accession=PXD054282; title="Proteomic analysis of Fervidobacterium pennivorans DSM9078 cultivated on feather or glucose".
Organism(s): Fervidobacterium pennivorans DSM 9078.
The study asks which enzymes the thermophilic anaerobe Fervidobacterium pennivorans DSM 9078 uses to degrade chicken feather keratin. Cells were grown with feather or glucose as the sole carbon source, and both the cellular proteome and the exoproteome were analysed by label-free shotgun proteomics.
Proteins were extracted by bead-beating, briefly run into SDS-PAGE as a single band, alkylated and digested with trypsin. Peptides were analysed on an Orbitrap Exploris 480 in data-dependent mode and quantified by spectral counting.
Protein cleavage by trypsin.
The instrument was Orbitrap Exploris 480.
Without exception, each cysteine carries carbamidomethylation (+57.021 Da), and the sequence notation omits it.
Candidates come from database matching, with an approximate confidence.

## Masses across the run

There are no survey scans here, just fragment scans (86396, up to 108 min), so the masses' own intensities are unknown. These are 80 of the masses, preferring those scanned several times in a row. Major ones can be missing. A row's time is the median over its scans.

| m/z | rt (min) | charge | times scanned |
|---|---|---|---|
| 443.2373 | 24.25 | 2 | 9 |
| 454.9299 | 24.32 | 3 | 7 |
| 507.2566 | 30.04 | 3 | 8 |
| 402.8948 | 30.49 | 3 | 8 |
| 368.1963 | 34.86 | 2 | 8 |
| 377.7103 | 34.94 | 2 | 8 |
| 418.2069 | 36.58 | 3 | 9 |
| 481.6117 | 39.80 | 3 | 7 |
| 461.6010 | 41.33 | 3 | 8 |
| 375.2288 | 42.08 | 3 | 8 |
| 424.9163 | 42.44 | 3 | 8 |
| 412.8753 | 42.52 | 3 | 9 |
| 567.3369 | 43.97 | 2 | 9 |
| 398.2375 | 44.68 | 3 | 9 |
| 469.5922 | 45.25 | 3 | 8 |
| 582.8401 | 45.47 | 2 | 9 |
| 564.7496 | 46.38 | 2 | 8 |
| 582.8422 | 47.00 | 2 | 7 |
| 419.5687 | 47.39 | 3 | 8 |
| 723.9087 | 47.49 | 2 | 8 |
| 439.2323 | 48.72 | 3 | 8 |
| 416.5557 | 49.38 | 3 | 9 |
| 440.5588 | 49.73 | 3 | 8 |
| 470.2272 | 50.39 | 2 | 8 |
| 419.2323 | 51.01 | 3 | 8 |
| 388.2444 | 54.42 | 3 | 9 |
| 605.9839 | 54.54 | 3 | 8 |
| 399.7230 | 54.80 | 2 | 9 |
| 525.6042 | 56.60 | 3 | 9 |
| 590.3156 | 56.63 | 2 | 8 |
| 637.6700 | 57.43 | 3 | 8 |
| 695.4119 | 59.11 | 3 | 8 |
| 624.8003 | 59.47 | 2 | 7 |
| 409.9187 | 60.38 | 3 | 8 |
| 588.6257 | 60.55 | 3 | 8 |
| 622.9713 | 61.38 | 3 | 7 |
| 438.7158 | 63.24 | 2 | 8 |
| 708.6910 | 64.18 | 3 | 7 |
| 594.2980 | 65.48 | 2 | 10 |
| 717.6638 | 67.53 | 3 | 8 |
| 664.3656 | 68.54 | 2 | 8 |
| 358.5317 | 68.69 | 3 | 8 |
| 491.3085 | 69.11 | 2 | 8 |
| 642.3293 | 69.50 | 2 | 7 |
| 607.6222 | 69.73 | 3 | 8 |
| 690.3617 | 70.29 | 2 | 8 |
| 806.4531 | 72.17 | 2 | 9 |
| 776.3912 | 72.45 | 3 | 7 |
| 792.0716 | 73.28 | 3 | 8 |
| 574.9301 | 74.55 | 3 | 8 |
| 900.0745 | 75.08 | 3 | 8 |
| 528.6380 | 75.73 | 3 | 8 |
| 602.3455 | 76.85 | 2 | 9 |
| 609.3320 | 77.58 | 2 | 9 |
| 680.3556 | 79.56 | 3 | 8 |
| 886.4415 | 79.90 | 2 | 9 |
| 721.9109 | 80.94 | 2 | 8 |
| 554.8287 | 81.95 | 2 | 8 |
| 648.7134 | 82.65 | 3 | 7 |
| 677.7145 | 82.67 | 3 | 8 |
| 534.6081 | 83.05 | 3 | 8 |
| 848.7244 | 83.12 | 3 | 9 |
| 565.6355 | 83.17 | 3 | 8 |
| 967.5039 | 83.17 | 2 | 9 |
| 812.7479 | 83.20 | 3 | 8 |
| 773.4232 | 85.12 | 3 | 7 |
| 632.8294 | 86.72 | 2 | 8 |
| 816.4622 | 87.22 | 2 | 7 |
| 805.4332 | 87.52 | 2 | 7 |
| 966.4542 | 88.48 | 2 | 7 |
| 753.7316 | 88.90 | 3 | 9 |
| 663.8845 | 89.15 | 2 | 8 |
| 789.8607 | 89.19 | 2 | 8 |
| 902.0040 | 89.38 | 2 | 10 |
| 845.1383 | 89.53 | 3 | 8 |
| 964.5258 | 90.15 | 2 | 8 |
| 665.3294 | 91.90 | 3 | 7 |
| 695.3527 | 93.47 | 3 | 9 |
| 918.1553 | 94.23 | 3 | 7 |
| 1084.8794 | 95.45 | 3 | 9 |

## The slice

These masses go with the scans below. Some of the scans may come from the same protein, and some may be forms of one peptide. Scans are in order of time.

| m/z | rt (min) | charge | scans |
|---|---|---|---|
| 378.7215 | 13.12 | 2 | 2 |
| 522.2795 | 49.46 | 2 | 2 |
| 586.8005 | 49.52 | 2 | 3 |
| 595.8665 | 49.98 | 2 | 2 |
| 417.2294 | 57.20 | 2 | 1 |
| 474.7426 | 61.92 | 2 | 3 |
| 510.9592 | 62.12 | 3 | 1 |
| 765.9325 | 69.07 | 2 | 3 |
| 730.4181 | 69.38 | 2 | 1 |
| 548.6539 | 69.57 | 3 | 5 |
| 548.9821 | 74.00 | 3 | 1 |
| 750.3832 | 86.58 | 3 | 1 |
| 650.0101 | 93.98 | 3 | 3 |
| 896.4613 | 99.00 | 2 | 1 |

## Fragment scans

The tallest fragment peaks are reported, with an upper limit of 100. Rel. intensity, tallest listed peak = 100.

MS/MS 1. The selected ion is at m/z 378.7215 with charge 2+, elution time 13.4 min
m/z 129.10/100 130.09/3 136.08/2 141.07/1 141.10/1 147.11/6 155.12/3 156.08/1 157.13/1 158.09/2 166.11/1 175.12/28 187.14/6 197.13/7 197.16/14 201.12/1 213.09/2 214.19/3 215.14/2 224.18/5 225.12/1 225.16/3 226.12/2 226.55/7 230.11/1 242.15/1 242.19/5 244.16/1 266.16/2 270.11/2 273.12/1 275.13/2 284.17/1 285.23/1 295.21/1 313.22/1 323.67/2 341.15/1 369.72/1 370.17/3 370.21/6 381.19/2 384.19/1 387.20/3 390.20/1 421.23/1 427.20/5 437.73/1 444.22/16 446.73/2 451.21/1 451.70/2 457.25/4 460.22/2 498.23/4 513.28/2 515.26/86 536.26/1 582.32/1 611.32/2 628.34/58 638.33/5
Suggested sequence: KLAGPDR
Assignment confidence: very high
Matched peaks: 515.26 (y5) | 628.34 (y6) | 175.12 (y1) | 444.22 (y4) | 370.21 (p-NH3++) | 224.18 (b2-H2O) | 427.20 (y4-NH3) | 242.19 (b2) | 498.23 (y5-NH3) | 225.16 (b2-NH3) | 387.20 (y3) | 214.19 (a2) | 611.32 (y6-NH3) | 213.09 (PD internal) | 270.11 (GPD internal) | 226.12 (AGP internal) | 158.09 (y1-NH3) | 313.22 (b3) | 369.72 (p-H2O++) | 341.15 (AGPD internal) | 285.23 (a3) | 582.32 (b6) | 273.12 (y2-NH3) | 242.15 (LAG internal) | 295.21 (b3-H2O)

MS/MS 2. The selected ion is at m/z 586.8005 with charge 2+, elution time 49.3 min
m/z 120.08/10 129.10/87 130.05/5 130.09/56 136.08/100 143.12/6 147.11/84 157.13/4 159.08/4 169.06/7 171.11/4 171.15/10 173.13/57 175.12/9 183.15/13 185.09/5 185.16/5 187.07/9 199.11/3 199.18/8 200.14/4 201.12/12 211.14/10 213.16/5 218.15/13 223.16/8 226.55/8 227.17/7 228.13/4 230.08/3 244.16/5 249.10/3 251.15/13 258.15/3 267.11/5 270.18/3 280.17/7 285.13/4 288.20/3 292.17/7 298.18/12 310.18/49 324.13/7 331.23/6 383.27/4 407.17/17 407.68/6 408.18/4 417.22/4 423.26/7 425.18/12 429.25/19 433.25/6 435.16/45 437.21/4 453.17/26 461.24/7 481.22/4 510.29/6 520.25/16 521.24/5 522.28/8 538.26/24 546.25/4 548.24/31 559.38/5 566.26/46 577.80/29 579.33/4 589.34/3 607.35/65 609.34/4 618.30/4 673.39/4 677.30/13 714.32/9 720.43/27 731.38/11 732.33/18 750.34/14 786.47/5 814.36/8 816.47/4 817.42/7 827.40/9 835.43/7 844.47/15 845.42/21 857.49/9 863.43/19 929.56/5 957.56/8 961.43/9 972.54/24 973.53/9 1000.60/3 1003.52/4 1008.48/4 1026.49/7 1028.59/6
Suggested sequence: EGEHLPSLYK
Assignment confidence: very high
Matched peaks: 136.08 (imm(Y)) | 129.10 (y1-H2O) | 147.11 (y1) | 607.35 (y5) | 173.13 (SL-CO internal) | 130.09 (y1-NH3) | 310.18 (y2) | 566.26 (b5) | 435.16 (b4-H2O) | 548.24 (b5-H2O) | 577.80 (p-H2O++) | 720.43 (y6) | 453.17 (b4) | 538.26 (a5) | 845.42 (b8-H2O) | 863.43 (b8) | 429.25 (y7++) | 732.33 (b7-H2O) | 750.34 (b7) | 183.15 (LP-CO internal) | 251.15 (HL internal) | 201.12 (SL internal) | 298.18 (LPS internal) | 425.18 (a4) | 211.14 (LP internal) | 857.49 (y7) | 187.07 (b2) | 223.16 (HL-CO internal) | 522.28 (y9++) | 835.43 (a8) | 169.06 (b2-H2O) | 461.24 (PSLY internal) | 280.17 (LPS-H2O internal) | 292.17 (y2-H2O) | 1026.49 (b9) | 324.13 (GEH internal) | 423.26 (y3) | 510.29 (y4) | 185.09 (PS internal) | 267.11 (EH internal) | 1008.48 (b9-H2O) | 159.08 (a2) | 249.10 (EH-H2O internal)

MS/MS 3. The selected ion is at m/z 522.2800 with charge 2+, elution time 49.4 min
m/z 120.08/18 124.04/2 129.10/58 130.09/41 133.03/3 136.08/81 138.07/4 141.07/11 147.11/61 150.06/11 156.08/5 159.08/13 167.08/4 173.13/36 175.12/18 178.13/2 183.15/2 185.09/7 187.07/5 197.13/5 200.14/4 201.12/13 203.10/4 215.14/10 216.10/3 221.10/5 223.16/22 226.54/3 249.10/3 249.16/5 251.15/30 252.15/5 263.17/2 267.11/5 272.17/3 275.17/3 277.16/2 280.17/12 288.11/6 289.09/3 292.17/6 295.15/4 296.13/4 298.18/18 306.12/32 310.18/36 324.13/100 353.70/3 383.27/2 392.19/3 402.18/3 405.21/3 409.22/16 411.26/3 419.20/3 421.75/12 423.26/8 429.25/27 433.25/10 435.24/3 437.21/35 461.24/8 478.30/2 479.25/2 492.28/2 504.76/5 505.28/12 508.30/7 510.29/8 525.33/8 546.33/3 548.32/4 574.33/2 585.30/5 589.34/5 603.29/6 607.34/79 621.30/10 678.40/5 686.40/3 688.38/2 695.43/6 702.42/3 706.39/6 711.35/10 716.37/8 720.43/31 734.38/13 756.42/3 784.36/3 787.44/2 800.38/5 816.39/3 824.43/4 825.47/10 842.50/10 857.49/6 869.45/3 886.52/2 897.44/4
Relative to scan 2, the neutral mass is about 129.04 Da lighter. The peaks in common include that scan's y1, y2, y3, y4, y5, y6, y7 and y7++. Shifted by that mass: scan 2's b4 to 324.13 (b3 here), b5 to 437.21 (b4 here), b7 to 621.30 (b6 here), b8 to 734.38 (b7 here), b9 to 897.44 (b8 here).
Suggested sequence: GEHLPSLYK
Assignment confidence: very high
Matched peaks: 324.13 (b3) | 136.08 (imm(Y)) | 607.34 (y5) | 147.11 (y1) | 129.10 (y1-H2O) | 130.09 (y1-NH3) | 310.18 (y2) | 173.13 (SL-CO internal) | 437.21 (b4) | 306.12 (b3-H2O) | 720.43 (y6) | 251.15 (HL internal) | 429.25 (y7++) | 223.16 (HL-CO internal) | 298.18 (LPS internal) | 409.22 (a4) | 201.12 (SL internal) | 734.38 (b7) | 159.08 (a2) | 280.17 (LPS-H2O internal) | 621.30 (b6) | 461.24 (PSLY internal) | 716.37 (b7-H2O) | 423.26 (y3) | 510.29 (y4) | 185.09 (PS internal) | 857.49 (y7) | 706.39 (a7) | 603.29 (b6-H2O) | 292.17 (y2-H2O) | 589.34 (y5-H2O) | 187.07 (b2) | 267.11 (EH internal) | 249.16 (LY-CO internal) | 167.08 (PS-H2O internal) | 296.13 (a3) | 897.44 (b8) | 702.42 (y6-H2O) | 411.26 (LPSL internal) | 249.10 (EH-H2O internal) | 435.24 (HLPS internal) | 419.20 (b4-H2O) | 869.45 (a8) | 492.28 (y4-H2O) | 277.16 (LY internal)

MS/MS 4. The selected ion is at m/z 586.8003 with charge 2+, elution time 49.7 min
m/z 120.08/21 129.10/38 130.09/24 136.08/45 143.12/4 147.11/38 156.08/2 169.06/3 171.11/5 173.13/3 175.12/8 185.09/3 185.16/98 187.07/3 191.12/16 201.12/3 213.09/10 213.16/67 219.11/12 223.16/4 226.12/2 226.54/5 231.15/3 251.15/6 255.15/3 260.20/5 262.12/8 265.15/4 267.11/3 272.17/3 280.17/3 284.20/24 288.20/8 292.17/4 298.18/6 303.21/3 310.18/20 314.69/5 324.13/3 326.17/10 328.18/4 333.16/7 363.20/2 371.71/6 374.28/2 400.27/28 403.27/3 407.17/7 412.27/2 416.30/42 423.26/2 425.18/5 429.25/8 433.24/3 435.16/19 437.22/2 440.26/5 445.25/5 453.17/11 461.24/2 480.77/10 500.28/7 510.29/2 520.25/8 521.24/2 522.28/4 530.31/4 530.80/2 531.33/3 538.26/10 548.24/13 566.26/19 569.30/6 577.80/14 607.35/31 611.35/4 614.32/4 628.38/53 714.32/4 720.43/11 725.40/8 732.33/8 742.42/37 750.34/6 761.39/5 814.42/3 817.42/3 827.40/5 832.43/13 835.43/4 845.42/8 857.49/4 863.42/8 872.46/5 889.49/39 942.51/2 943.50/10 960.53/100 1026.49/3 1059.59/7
The same precursor as scan 2 and at about the same time. Shared peaks include that scan's y2, y3, y4, y5, y6, y7, y7++ and y9++.
Suggested sequence: EGEHLPSLYK
Assignment confidence: very high
Matched peaks: 136.08 (imm(Y)) | 129.10 (y1-H2O) | 147.11 (y1) | 607.35 (y5) | 130.09 (y1-NH3) | 310.18 (y2) | 435.16 (b4-H2O) | 566.26 (b5) | 577.80 (p-H2O++) | 548.24 (b5-H2O) | 720.43 (y6) | 453.17 (b4) | 538.26 (a5) | 863.42 (b8) | 845.42 (b8-H2O) | 429.25 (y7++) | 732.33 (b7-H2O) | 750.34 (b7) | 298.18 (LPS internal) | 425.18 (a4) | 522.28 (y9++) | 857.49 (y7) | 835.43 (a8) | 292.17 (y2-H2O) | 280.17 (LPS-H2O internal) | 1026.49 (b9) | 169.06 (b2-H2O) | 187.07 (b2) | 324.13 (GEH internal) | 423.26 (y3) | 437.22 (GEHL internal) | 510.29 (y4) | 461.24 (PSLY internal)

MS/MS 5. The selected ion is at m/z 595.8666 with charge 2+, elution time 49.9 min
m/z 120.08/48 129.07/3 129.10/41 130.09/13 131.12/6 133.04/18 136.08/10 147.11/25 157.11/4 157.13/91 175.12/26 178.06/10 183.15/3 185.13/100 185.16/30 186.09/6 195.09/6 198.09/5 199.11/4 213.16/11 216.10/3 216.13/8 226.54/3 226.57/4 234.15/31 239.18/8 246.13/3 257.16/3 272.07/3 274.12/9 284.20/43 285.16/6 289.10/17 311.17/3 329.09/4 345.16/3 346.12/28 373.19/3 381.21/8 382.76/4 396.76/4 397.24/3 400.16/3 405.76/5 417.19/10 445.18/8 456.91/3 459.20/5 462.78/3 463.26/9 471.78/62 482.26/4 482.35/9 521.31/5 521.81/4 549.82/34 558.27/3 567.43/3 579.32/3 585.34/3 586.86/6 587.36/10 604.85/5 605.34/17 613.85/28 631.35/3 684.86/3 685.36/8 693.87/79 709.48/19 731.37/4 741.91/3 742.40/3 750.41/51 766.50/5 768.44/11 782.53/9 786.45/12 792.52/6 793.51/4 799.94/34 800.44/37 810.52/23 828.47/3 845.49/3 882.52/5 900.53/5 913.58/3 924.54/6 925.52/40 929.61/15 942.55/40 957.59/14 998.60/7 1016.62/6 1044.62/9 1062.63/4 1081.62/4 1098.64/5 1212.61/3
Suggested sequence: RVILLNTFSK
Assignment confidence: very high
Matched peaks: 120.08 (imm(F)) | 129.10 (y1-H2O) | 234.15 (y2) | 147.11 (y1) | 810.52 (b7) | 709.48 (b6) | 957.59 (b8) | 130.09 (y1-NH3) | 587.36 (p-NH3++) | 1044.62 (b9) | 482.35 (b4) | 216.13 (y2-H2O) | 381.21 (y3) | 1016.62 (a9) | 586.86 (p-H2O++) | 405.76 (b7++) | 482.26 (y4) | 396.76 (b7-H2O++)

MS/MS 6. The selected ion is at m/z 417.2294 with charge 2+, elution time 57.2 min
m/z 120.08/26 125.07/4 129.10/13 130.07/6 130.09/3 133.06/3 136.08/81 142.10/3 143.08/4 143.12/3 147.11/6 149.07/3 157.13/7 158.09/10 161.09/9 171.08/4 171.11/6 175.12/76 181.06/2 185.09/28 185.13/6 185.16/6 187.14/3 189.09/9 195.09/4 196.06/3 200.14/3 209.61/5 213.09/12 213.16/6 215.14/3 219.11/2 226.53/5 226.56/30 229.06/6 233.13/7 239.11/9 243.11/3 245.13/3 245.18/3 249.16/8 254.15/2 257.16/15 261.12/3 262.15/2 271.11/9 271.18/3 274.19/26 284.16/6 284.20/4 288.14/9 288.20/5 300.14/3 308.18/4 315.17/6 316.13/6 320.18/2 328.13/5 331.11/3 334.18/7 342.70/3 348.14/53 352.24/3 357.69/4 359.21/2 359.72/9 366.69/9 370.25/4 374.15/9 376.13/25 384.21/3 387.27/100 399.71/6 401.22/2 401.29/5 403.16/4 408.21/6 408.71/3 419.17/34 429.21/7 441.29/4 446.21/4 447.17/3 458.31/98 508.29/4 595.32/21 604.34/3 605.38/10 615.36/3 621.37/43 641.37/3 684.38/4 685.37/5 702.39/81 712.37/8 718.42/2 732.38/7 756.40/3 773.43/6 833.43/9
Suggested sequence: DPYGLLR
Assignment confidence: very high
Matched peaks: 458.31 (y4) | 136.08 (imm(Y)) | 175.12 (y1) | 621.37 (y5) | 185.09 (a2) | 213.09 (b2) | 158.09 (y1-NH3) | 359.72 (y6++) | 401.29 (y3) | 288.20 (y2) | 284.20 (GLL internal) | 441.29 (y4-NH3) | 604.34 (y5-NH3) | 271.18 (y2-NH3) | 718.42 (y6)

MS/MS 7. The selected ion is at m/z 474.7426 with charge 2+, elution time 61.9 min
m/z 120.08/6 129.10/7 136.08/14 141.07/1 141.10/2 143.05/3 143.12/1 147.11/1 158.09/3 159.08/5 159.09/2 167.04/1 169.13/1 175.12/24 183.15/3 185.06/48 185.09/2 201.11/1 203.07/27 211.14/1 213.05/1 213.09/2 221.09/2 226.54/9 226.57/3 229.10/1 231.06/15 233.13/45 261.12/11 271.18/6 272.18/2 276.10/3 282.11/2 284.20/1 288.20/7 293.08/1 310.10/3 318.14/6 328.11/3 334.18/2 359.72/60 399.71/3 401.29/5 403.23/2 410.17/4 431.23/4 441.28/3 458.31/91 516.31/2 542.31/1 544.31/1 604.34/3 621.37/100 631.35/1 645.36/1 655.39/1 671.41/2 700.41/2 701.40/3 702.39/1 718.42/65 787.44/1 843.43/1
Relative to scan 6, this peptide measures about 115.03 Da heavier. Recurring here: scan 6's y1, y2, y3, y4, y5, y6 and y6++. Moved by the same mass: that scan's b2 to 328.11 (b3 here).
Suggested sequence: DDPYGLLR
Assignment confidence: very high
Matched peaks: 621.37 (y5) | 458.31 (y4) | 718.42 (y6) | 359.72 (y6++) | 233.13 (PY-CO internal) | 203.07 (a2) | 175.12 (y1) | 231.06 (b2) | 136.08 (imm(Y)) | 261.12 (PY internal) | 288.20 (y2) | 271.18 (y2-NH3) | 318.14 (PYG internal) | 401.29 (y3) | 431.23 (PYGL internal) | 328.11 (b3) | 310.10 (b3-H2O) | 158.09 (y1-NH3) | 604.34 (y5-NH3) | 701.40 (y6-NH3) | 441.28 (y4-NH3) | 185.09 (DP-CO internal) | 213.09 (DP internal) | 334.18 (YGL internal) | 221.09 (YG internal) | 213.05 (b2-H2O) | 284.20 (GLL internal)

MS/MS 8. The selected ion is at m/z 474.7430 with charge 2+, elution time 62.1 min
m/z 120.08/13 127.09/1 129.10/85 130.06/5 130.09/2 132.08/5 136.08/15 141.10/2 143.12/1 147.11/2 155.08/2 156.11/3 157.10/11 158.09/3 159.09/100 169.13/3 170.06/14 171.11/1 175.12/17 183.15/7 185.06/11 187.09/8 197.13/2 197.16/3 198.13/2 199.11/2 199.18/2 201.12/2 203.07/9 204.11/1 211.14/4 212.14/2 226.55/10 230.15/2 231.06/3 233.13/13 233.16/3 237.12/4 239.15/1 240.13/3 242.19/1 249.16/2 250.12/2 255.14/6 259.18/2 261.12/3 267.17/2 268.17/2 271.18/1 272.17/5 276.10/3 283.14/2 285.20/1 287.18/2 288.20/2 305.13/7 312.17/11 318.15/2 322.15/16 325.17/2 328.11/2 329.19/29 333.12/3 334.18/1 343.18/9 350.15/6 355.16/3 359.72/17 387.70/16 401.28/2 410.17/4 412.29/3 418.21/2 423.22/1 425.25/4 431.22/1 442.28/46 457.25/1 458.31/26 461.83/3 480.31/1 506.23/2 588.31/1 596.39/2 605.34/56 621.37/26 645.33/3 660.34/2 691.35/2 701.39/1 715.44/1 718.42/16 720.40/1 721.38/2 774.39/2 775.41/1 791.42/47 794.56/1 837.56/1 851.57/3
Same precursor as scan 7 and at about the same time. Shared peaks include that scan's b3, y1, y2, y3, y4, y5, y6 and y6++.
Suggested sequence: DDPYGLLR
Assignment confidence: very high
Matched peaks: 621.37 (y5) | 458.31 (y4) | 359.72 (y6++) | 175.12 (y1) | 718.42 (y6) | 136.08 (imm(Y)) | 203.07 (a2) | 231.06 (b2) | 158.09 (y1-NH3) | 288.20 (y2) | 401.28 (y3) | 328.11 (b3) | 701.39 (y6-NH3) | 271.18 (y2-NH3)

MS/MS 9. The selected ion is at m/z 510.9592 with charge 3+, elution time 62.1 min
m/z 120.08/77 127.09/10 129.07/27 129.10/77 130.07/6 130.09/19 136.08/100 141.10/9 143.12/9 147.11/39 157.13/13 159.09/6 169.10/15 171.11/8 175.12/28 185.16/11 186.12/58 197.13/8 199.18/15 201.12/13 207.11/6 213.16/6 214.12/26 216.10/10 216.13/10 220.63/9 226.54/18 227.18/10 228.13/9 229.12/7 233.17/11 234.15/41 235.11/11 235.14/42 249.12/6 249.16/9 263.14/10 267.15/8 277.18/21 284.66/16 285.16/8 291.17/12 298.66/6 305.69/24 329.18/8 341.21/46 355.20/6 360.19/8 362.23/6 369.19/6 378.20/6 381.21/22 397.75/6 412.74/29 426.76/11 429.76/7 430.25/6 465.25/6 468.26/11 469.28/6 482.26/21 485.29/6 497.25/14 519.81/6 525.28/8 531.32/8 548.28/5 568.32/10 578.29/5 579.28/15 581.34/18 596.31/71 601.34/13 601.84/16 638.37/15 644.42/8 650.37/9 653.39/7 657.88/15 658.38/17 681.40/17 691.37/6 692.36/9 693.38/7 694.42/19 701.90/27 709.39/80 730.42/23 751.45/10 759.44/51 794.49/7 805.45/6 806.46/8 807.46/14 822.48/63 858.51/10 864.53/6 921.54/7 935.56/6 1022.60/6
Compared with scan 5, the neutral mass is about 340.14 Da heavier. Shared peaks include scan 5's y1, y2, y3 and y4. Moved by the same mass: scan 5's b4 to 822.48 (b8 here).
Suggested sequence: AGPDRVILLNTFSK
Assignment confidence: very high
Matched peaks: 709.39 (b7) | 120.08 (imm(F)) | 129.10 (y1-H2O) | 596.31 (b6) | 822.48 (b8) | 234.15 (y2) | 147.11 (y1) | 701.90 (y12++) | 129.07 (b2) | 730.42 (y13++) | 381.21 (y3) | 482.26 (y4) | 130.09 (y1-NH3) | 694.42 (PDRVIL internal) | 581.34 (PDRVI internal) | 681.40 (a7) | 579.28 (b6-NH3) | 497.25 (b5) | 568.32 (a6) | 216.13 (y2-H2O) | 329.18 (LNT internal) | 794.49 (a8) | 355.20 (b7++) | 805.45 (b8-NH3) | 249.12 (b5++) | 935.56 (b9) | 298.66 (b6++) | 369.19 (PDR internal) | 691.37 (y6-H2O) | 578.29 (y5-H2O)

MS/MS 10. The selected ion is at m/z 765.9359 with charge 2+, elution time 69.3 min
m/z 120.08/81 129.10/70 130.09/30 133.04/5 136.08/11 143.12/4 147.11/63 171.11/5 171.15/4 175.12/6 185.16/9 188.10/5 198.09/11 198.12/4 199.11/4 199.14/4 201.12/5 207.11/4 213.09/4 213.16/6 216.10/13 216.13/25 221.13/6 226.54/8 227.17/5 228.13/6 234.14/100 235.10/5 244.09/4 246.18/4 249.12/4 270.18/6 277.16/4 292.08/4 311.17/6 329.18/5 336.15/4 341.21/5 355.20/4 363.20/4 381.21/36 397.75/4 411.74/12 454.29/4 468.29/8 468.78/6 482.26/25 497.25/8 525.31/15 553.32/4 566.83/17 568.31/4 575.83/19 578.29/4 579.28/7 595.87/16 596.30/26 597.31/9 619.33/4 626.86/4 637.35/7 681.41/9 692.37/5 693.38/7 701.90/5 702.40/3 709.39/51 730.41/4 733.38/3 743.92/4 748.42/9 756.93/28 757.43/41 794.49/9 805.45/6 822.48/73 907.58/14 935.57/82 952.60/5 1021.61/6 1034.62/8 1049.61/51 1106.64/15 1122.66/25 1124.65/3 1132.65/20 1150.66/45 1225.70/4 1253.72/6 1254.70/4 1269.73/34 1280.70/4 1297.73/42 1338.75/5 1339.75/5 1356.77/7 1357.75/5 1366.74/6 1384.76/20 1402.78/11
The same neutral mass as scan 9, in a different charge state, but 7 min later. Shared peaks include scan 9's b7++, b8, b9, y1, y2, y3, y4 and y12++.
Suggested sequence: AGPDRVILLNTFSK
Assignment confidence: high
Next best: AGPDRIVLLNTFSK (very low)
Matched peaks (top candidate): 234.14 (y2) | 935.57 (b9) | 120.08 (imm(F)) | 822.48 (b8) | 129.10 (y1-H2O) | 147.11 (y1) | 1049.61 (b10) | 709.39 (b7) | 1150.66 (b11) | 1297.73 (b12) | 757.43 (p-NH3++) | 381.21 (y3) | 1269.73 (a12) | 130.09 (y1-NH3) | 756.93 (p-H2O++) | 482.26 (y4) | 1122.66 (a11) | 216.13 (y2-H2O) | 1384.76 (b13) | 1132.65 (b11-H2O) | 575.83 (b11++) | 566.83 (b11-H2O++) | 595.87 (y10++) | 525.31 (b10++) | 907.58 (a9) | 216.10 (NT internal) | 411.74 (b8++) | 198.09 (NT-H2O internal) | 794.49 (a8) | 185.16 (VI-CO internal) | 681.41 (a7) | 497.25 (b5) | 468.29 (b9++) | 1034.62 (y9) | 579.28 (b6-NH3) | 1356.77 (a13) | 311.17 (LNT-H2O internal) | 213.16 (VI internal) | 228.13 (LN internal) | 1366.74 (b13-H2O) | 221.13 (TF-CO internal) | 1021.61 (a10) | 805.45 (b8-NH3) | 701.90 (y12++) | 227.17 (IL internal) | 329.18 (LNT internal) | 188.10 (NT-CO internal) | 692.37 (b7-NH3) | 249.12 (TF internal) | 213.09 (PD internal) | 336.15 (TFS internal) | 198.12 (a3) | 1280.70 (b12-NH3) | 363.20 (y3-H2O) | 355.20 (b7++)

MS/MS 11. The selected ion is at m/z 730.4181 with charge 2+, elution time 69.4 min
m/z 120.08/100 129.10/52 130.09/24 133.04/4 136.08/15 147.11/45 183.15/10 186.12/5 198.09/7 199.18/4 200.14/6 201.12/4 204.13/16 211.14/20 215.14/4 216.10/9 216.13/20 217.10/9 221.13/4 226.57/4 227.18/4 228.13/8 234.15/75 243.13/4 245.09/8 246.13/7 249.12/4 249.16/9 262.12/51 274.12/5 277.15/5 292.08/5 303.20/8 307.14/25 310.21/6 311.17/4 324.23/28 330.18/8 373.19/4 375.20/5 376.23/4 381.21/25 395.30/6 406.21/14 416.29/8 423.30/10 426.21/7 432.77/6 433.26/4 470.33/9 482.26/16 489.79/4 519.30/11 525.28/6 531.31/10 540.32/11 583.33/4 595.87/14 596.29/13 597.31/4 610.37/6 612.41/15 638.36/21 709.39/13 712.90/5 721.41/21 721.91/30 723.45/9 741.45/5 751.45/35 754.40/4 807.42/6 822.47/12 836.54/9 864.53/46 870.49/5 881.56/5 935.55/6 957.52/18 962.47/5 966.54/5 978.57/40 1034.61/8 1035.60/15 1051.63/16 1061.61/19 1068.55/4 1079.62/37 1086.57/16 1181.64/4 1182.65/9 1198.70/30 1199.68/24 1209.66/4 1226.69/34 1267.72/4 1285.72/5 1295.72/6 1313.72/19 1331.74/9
Relative to scan 9, this peptide measures about 71.03 Da lighter. Recurring here: that scan's y1, y2, y3 and y4. Shifted by that mass: scan 9's b5 to 426.21 (b4 here), b6 to 525.28 (b5 here), b7 to 638.36 (b6 here), b8 to 751.45 (b7 here), b9 to 864.53 (b8 here).
Suggested sequence: GPDRVILLNTFSK
Assignment confidence: very high
Matched peaks: 120.08 (imm(F)) | 234.15 (y2) | 129.10 (y1-H2O) | 864.53 (b8) | 147.11 (y1) | 978.57 (b9) | 1079.62 (b10) | 751.45 (b7) | 1226.69 (b11) | 721.91 (p-NH3++) | 1198.70 (a11) | 381.21 (y3) | 130.09 (y1-NH3) | 638.36 (b6) | 721.41 (p-H2O++) | 216.13 (y2-H2O) | 1061.61 (b10-H2O) | 1313.72 (b12) | 1051.63 (a10) | 482.26 (y4) | 595.87 (y10++) | 709.39 (y6) | 822.47 (y7) | 540.32 (b10++) | 531.31 (b10-H2O++) | 216.10 (NT internal) | 836.54 (a8) | 723.45 (a7) | 228.13 (LN internal) | 426.21 (b4) | 198.09 (NT-H2O internal) | 1295.72 (b12-H2O) | 200.14 (LN-CO internal) | 935.55 (y8) | 610.37 (a6) | 525.28 (b5) | 432.77 (b8++) | 1285.72 (a12) | 489.79 (b9++) | 221.13 (TF-CO internal) | 1209.66 (b11-NH3) | 227.18 (IL internal) | 249.12 (TF internal) | 376.23 (b7++) | 199.18 (IL-CO internal) | 311.17 (b6-NH3++)

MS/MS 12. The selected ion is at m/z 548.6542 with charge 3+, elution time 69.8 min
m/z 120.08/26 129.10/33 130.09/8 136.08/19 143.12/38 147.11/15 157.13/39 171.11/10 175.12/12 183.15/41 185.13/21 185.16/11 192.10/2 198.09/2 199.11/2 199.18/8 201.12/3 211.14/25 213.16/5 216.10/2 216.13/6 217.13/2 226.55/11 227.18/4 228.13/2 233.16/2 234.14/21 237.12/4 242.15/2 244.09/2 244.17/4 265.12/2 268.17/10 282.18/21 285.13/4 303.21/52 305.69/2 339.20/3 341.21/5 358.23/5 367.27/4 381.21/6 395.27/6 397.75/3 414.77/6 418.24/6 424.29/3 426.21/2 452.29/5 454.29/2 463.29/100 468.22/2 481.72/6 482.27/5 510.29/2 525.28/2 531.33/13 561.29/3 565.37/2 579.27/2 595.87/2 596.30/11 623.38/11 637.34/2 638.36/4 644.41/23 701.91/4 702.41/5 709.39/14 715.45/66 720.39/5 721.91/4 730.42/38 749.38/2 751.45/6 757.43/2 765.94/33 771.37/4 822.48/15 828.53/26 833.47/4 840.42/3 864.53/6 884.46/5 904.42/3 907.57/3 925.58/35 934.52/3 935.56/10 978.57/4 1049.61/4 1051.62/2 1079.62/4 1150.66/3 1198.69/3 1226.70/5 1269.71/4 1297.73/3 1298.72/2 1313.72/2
Compared with scan 10, the neutral mass is about 113.08 Da heavier. The peaks in common include that scan's y1, y2, y3, y4, y10++ and y12++. Moved by the same mass: that scan's b7 to 822.48 (b8 here), b8 to 935.56 (b9 here).
Suggested sequence: LAGPDRVILLNTFSK
Assignment confidence: very high
Matched peaks: 157.13 (a2) | 730.42 (y13++) | 765.94 (y14++) | 129.10 (y1-H2O) | 120.08 (imm(F)) | 234.14 (y2) | 185.13 (b2) | 147.11 (y1) | 822.48 (b8) | 709.39 (b7) | 596.30 (y5) | 623.38 (b12-H2O++) | 935.56 (b9) | 130.09 (y1-NH3) | 381.21 (y3) | 216.13 (y2-H2O) | 482.27 (y4) | 702.41 (y12++ M+1) | 701.91 (y12++) | 721.91 (y13-NH3++) | 907.57 (a9) | 339.20 (b4) | 242.15 (b3) | 595.87 (y10++) | 579.27 (y5-NH3) | 757.43 (y14-NH3++) | 426.21 (GPDR internal)

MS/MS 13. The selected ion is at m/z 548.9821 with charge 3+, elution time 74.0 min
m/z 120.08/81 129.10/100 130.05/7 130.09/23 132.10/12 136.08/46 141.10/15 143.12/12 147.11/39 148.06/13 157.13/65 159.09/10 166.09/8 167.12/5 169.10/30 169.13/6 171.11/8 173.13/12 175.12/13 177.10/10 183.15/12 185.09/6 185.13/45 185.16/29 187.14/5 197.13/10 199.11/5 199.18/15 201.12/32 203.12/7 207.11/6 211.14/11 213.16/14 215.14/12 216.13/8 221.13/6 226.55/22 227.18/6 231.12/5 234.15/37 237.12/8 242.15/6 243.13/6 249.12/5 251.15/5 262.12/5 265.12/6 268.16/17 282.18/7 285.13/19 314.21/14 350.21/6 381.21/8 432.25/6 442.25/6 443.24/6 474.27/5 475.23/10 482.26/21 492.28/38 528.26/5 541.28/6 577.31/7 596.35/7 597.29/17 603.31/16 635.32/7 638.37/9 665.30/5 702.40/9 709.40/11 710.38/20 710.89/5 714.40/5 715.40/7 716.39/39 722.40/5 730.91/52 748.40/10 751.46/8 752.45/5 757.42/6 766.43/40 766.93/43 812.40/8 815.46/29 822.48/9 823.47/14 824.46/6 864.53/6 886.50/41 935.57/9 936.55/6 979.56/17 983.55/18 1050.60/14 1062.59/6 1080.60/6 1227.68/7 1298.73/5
Relative to scan 12, the neutral mass is about 0.98 Da heavier. The peaks in common include scan 12's b3, b7, b8, b9, y1, y2, y3 and y4. Moved by the same mass, divided by the ion's charge: that scan's y5 to 597.29, y10++ to 596.35, y12++ to 702.40, y13++ to 730.91, y14++ to 766.43.
Suggested sequence: LAGPDRVILLN[+0.9840]TFSK
Assignment confidence: very high
Matched peaks: 129.10 (y1-H2O) | 120.08 (imm(F)) | 157.13 (a2) | 730.91 (y13++) | 185.13 (b2) | 766.93 (y14++ M+1) | 766.43 (y14++) | 147.11 (y1) | 234.15 (y2) | 130.09 (y1-NH3) | 482.26 (y4) | 710.38 (y6) | 597.29 (y5) | 823.47 (y7) | 709.40 (b7) | 702.40 (y12++) | 935.57 (b9) | 822.48 (b8) | 381.21 (y3) | 216.13 (y2-H2O) | 596.35 (y10++) | 757.42 (y14-H2O++) | 936.55 (y8) | 242.15 (b3) | 722.40 (y13-NH3++) | 167.12 (b2-H2O)

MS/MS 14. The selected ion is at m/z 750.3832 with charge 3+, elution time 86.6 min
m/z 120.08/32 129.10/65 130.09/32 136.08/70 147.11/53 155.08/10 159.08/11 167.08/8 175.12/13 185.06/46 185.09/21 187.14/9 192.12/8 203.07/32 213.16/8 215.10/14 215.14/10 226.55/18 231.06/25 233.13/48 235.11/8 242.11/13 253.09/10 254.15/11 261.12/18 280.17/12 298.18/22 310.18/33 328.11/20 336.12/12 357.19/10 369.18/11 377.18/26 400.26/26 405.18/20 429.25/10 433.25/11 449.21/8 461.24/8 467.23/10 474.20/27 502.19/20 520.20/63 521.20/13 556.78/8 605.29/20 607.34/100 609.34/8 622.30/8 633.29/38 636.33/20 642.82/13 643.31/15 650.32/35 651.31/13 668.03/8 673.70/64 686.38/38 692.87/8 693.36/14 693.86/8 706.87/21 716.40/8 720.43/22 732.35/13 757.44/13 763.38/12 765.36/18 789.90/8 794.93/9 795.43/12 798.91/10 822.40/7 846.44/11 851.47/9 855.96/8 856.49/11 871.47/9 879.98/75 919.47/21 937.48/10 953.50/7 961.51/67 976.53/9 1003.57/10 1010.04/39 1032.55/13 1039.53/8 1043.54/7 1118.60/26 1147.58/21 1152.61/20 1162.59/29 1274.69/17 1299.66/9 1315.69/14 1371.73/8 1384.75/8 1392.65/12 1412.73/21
Against scan 2, the neutral mass is about 1076.54 Da heavier. The peaks in common include that scan's y1, y2, y5, y6 and y7++.
Suggested sequence: DDPYGLLRFEGEHLPSLYK
Assignment confidence: high
Matched peaks: 607.34 (y5) | 879.98 (y15++) | 136.08 (imm(Y)) | 961.51 (y16++) | 129.10 (y1-H2O) | 673.70 (y17+++) | 147.11 (y1) | 1010.04 (y17++) | 310.18 (y2) | 203.07 (a2) | 120.08 (imm(F)) | 130.09 (y1-NH3) | 231.06 (b2) | 298.18 (LPS internal) | 720.43 (y6) | 328.11 (b3) | 765.36 (b13++) | 1392.65 (b12) | 280.17 (LPS-H2O internal) | 795.43 (y13++ M+1) | 429.25 (y7++) | 794.93 (y13++) | 871.47 (y15-NH3++) | 851.47 (y14++) | 461.24 (PSLY internal)

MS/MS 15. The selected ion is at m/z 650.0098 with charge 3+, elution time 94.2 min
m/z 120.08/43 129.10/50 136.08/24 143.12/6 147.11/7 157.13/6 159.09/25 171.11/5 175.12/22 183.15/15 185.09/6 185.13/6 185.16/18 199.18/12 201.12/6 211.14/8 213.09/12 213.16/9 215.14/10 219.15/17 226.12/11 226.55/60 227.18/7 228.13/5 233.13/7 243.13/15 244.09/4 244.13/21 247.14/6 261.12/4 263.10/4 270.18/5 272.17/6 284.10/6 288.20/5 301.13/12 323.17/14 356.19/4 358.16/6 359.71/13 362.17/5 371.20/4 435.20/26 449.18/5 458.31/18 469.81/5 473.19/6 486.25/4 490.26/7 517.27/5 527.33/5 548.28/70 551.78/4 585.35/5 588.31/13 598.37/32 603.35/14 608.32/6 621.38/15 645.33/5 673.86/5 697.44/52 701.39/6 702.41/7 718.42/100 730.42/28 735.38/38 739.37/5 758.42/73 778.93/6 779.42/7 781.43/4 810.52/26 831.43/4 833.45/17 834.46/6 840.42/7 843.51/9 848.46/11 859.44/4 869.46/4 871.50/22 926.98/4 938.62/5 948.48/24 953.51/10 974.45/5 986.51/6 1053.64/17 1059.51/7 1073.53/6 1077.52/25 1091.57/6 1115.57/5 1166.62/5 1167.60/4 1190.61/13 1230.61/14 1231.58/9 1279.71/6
Compared with scan 8, this peptide measures about 999.54 Da heavier. The peaks in common include that scan's y1, y2, y4, y5, y6 and y6++. Moved by the same mass: that scan's b2 to 1230.61 (b10 here).
Suggested sequence: RYDIPILEDDPYGLLR
Assignment confidence: very high
Matched peaks: 718.42 (y6) | 758.42 (b6) | 548.28 (b4) | 730.42 (a6) | 435.20 (b3) | 1077.52 (y9) | 136.08 (imm(Y)) | 948.48 (y8) | 175.12 (y1) | 871.50 (b7) | 458.31 (y4) | 833.45 (y7) | 621.38 (y5) | 323.17 (b5++) | 1230.61 (b10) | 359.71 (y6++) | 1190.61 (y10) | 843.51 (a7) | 1059.51 (y9-H2O) | 358.16 (LED internal) | 701.39 (y6-NH3) | 1115.57 (b9) | 288.20 (y2) | 645.33 (b5) | 371.20 (b6-NH3++)

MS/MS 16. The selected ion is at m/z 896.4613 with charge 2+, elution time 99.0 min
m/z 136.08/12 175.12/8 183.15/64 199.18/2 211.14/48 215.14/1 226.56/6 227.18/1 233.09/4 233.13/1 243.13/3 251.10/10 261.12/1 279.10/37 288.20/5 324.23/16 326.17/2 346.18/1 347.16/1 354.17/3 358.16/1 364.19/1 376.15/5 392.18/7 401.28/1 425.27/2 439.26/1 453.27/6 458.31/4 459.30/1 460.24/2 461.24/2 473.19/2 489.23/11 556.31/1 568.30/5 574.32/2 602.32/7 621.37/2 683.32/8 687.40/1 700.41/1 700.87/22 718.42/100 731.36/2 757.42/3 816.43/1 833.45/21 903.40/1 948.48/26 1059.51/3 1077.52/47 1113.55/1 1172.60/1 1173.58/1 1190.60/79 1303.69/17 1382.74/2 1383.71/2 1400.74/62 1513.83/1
Compared with scan 15, the neutral mass is about 156.10 Da lighter. Recurring here: scan 15's y2, y4, y5, y6, y7, y8, y9 and y10. Shifted by that mass: that scan's b3 to 279.10 (b2 here), b4 to 392.18 (b3 here), b5 to 489.23 (b4 here), b6 to 602.32 (b5 here).
Suggested sequence: YDIPILEDDPYGLLR
Assignment confidence: very high
Matched peaks: 718.42 (y6) | 1190.60 (y10) | 183.15 (IP-CO internal) | 1400.74 (y12) | 211.14 (IP internal) | 1077.52 (y9) | 279.10 (b2) | 948.48 (y8) | 700.87 (y12++) | 833.45 (y7) | 1303.69 (y11) | 324.23 (IPI internal) | 136.08 (imm(Y)) | 489.23 (b4) | 251.10 (a2) | 175.12 (y1) | 683.32 (PILEDD internal) | 392.18 (b3) | 602.32 (b5) | 453.27 (PILE internal) | 288.20 (y2) | 568.30 (PILED internal) | 376.15 (DPY internal) | 458.31 (y4) | 243.13 (LE internal) | 1059.51 (y9-H2O) | 757.42 (y13++) | 461.24 (a4) | 473.19 (LEDD internal) | 199.18 (IL-CO internal) | 574.32 (a5) | 621.37 (y5) | 1383.71 (y12-NH3) | 326.17 (DIP internal) | 1382.74 (y12-H2O) | 1513.83 (y13) | 227.18 (IL internal) | 364.19 (a3) | 233.13 (PY-CO internal) | 401.28 (y3) | 439.26 (DIPI internal) | 1173.58 (y10-NH3) | 1172.60 (y10-H2O) | 261.12 (PY internal) | 358.16 (LED internal) | 215.14 (LE-CO internal)

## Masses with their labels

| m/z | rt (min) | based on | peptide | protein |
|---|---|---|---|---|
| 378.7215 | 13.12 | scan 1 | KLAGPDR | Transcriptional regulator with HTH domain and aminotransferase domain (H9UAE1) |
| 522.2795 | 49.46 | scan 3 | GEHLPSLYK | Transcriptional regulator with HTH domain and aminotransferase domain (H9UAE1) |
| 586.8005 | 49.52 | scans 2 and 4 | EGEHLPSLYK | Transcriptional regulator with HTH domain and aminotransferase domain (H9UAE1) |
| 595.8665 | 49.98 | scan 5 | RVILLNTFSK | Transcriptional regulator with HTH domain and aminotransferase domain (H9UAE1) |
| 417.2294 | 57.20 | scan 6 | DPYGLLR | Transcriptional regulator with HTH domain and aminotransferase domain (H9UAE1) |
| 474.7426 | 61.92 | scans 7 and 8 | DDPYGLLR | Transcriptional regulator with HTH domain and aminotransferase domain (H9UAE1) |
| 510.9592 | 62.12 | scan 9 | AGPDRVILLNTFSK | Transcriptional regulator with HTH domain and aminotransferase domain (H9UAE1) |
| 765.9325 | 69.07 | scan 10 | AGPDRVILLNTFSK | Transcriptional regulator with HTH domain and aminotransferase domain (H9UAE1) |
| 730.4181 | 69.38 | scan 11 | GPDRVILLNTFSK | Transcriptional regulator with HTH domain and aminotransferase domain (H9UAE1) |
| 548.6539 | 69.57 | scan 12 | LAGPDRVILLNTFSK | Transcriptional regulator with HTH domain and aminotransferase domain (H9UAE1) |
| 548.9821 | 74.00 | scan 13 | LAGPDRVILLN[+0.9840]TFSK | Transcriptional regulator with HTH domain and aminotransferase domain (H9UAE1) |
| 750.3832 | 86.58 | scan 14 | DDPYGLLRFEGEHLPSLYK | Transcriptional regulator with HTH domain and aminotransferase domain (H9UAE1) |
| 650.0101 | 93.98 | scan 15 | RYDIPILEDDPYGLLR | Transcriptional regulator with HTH domain and aminotransferase domain (H9UAE1) |
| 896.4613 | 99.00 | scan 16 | YDIPILEDDPYGLLR | Transcriptional regulator with HTH domain and aminotransferase domain (H9UAE1) |

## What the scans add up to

- Scans 1, 2, 3, 4, 5, 6, 7, 8, 9, 10, 11, 12, 13, 14, 15 and 16: 12 peptides of Transcriptional regulator with HTH domain and aminotransferase domain (Ferpe_0343, H9UAE1). These scans cover residues 205-246 of its 411 residues.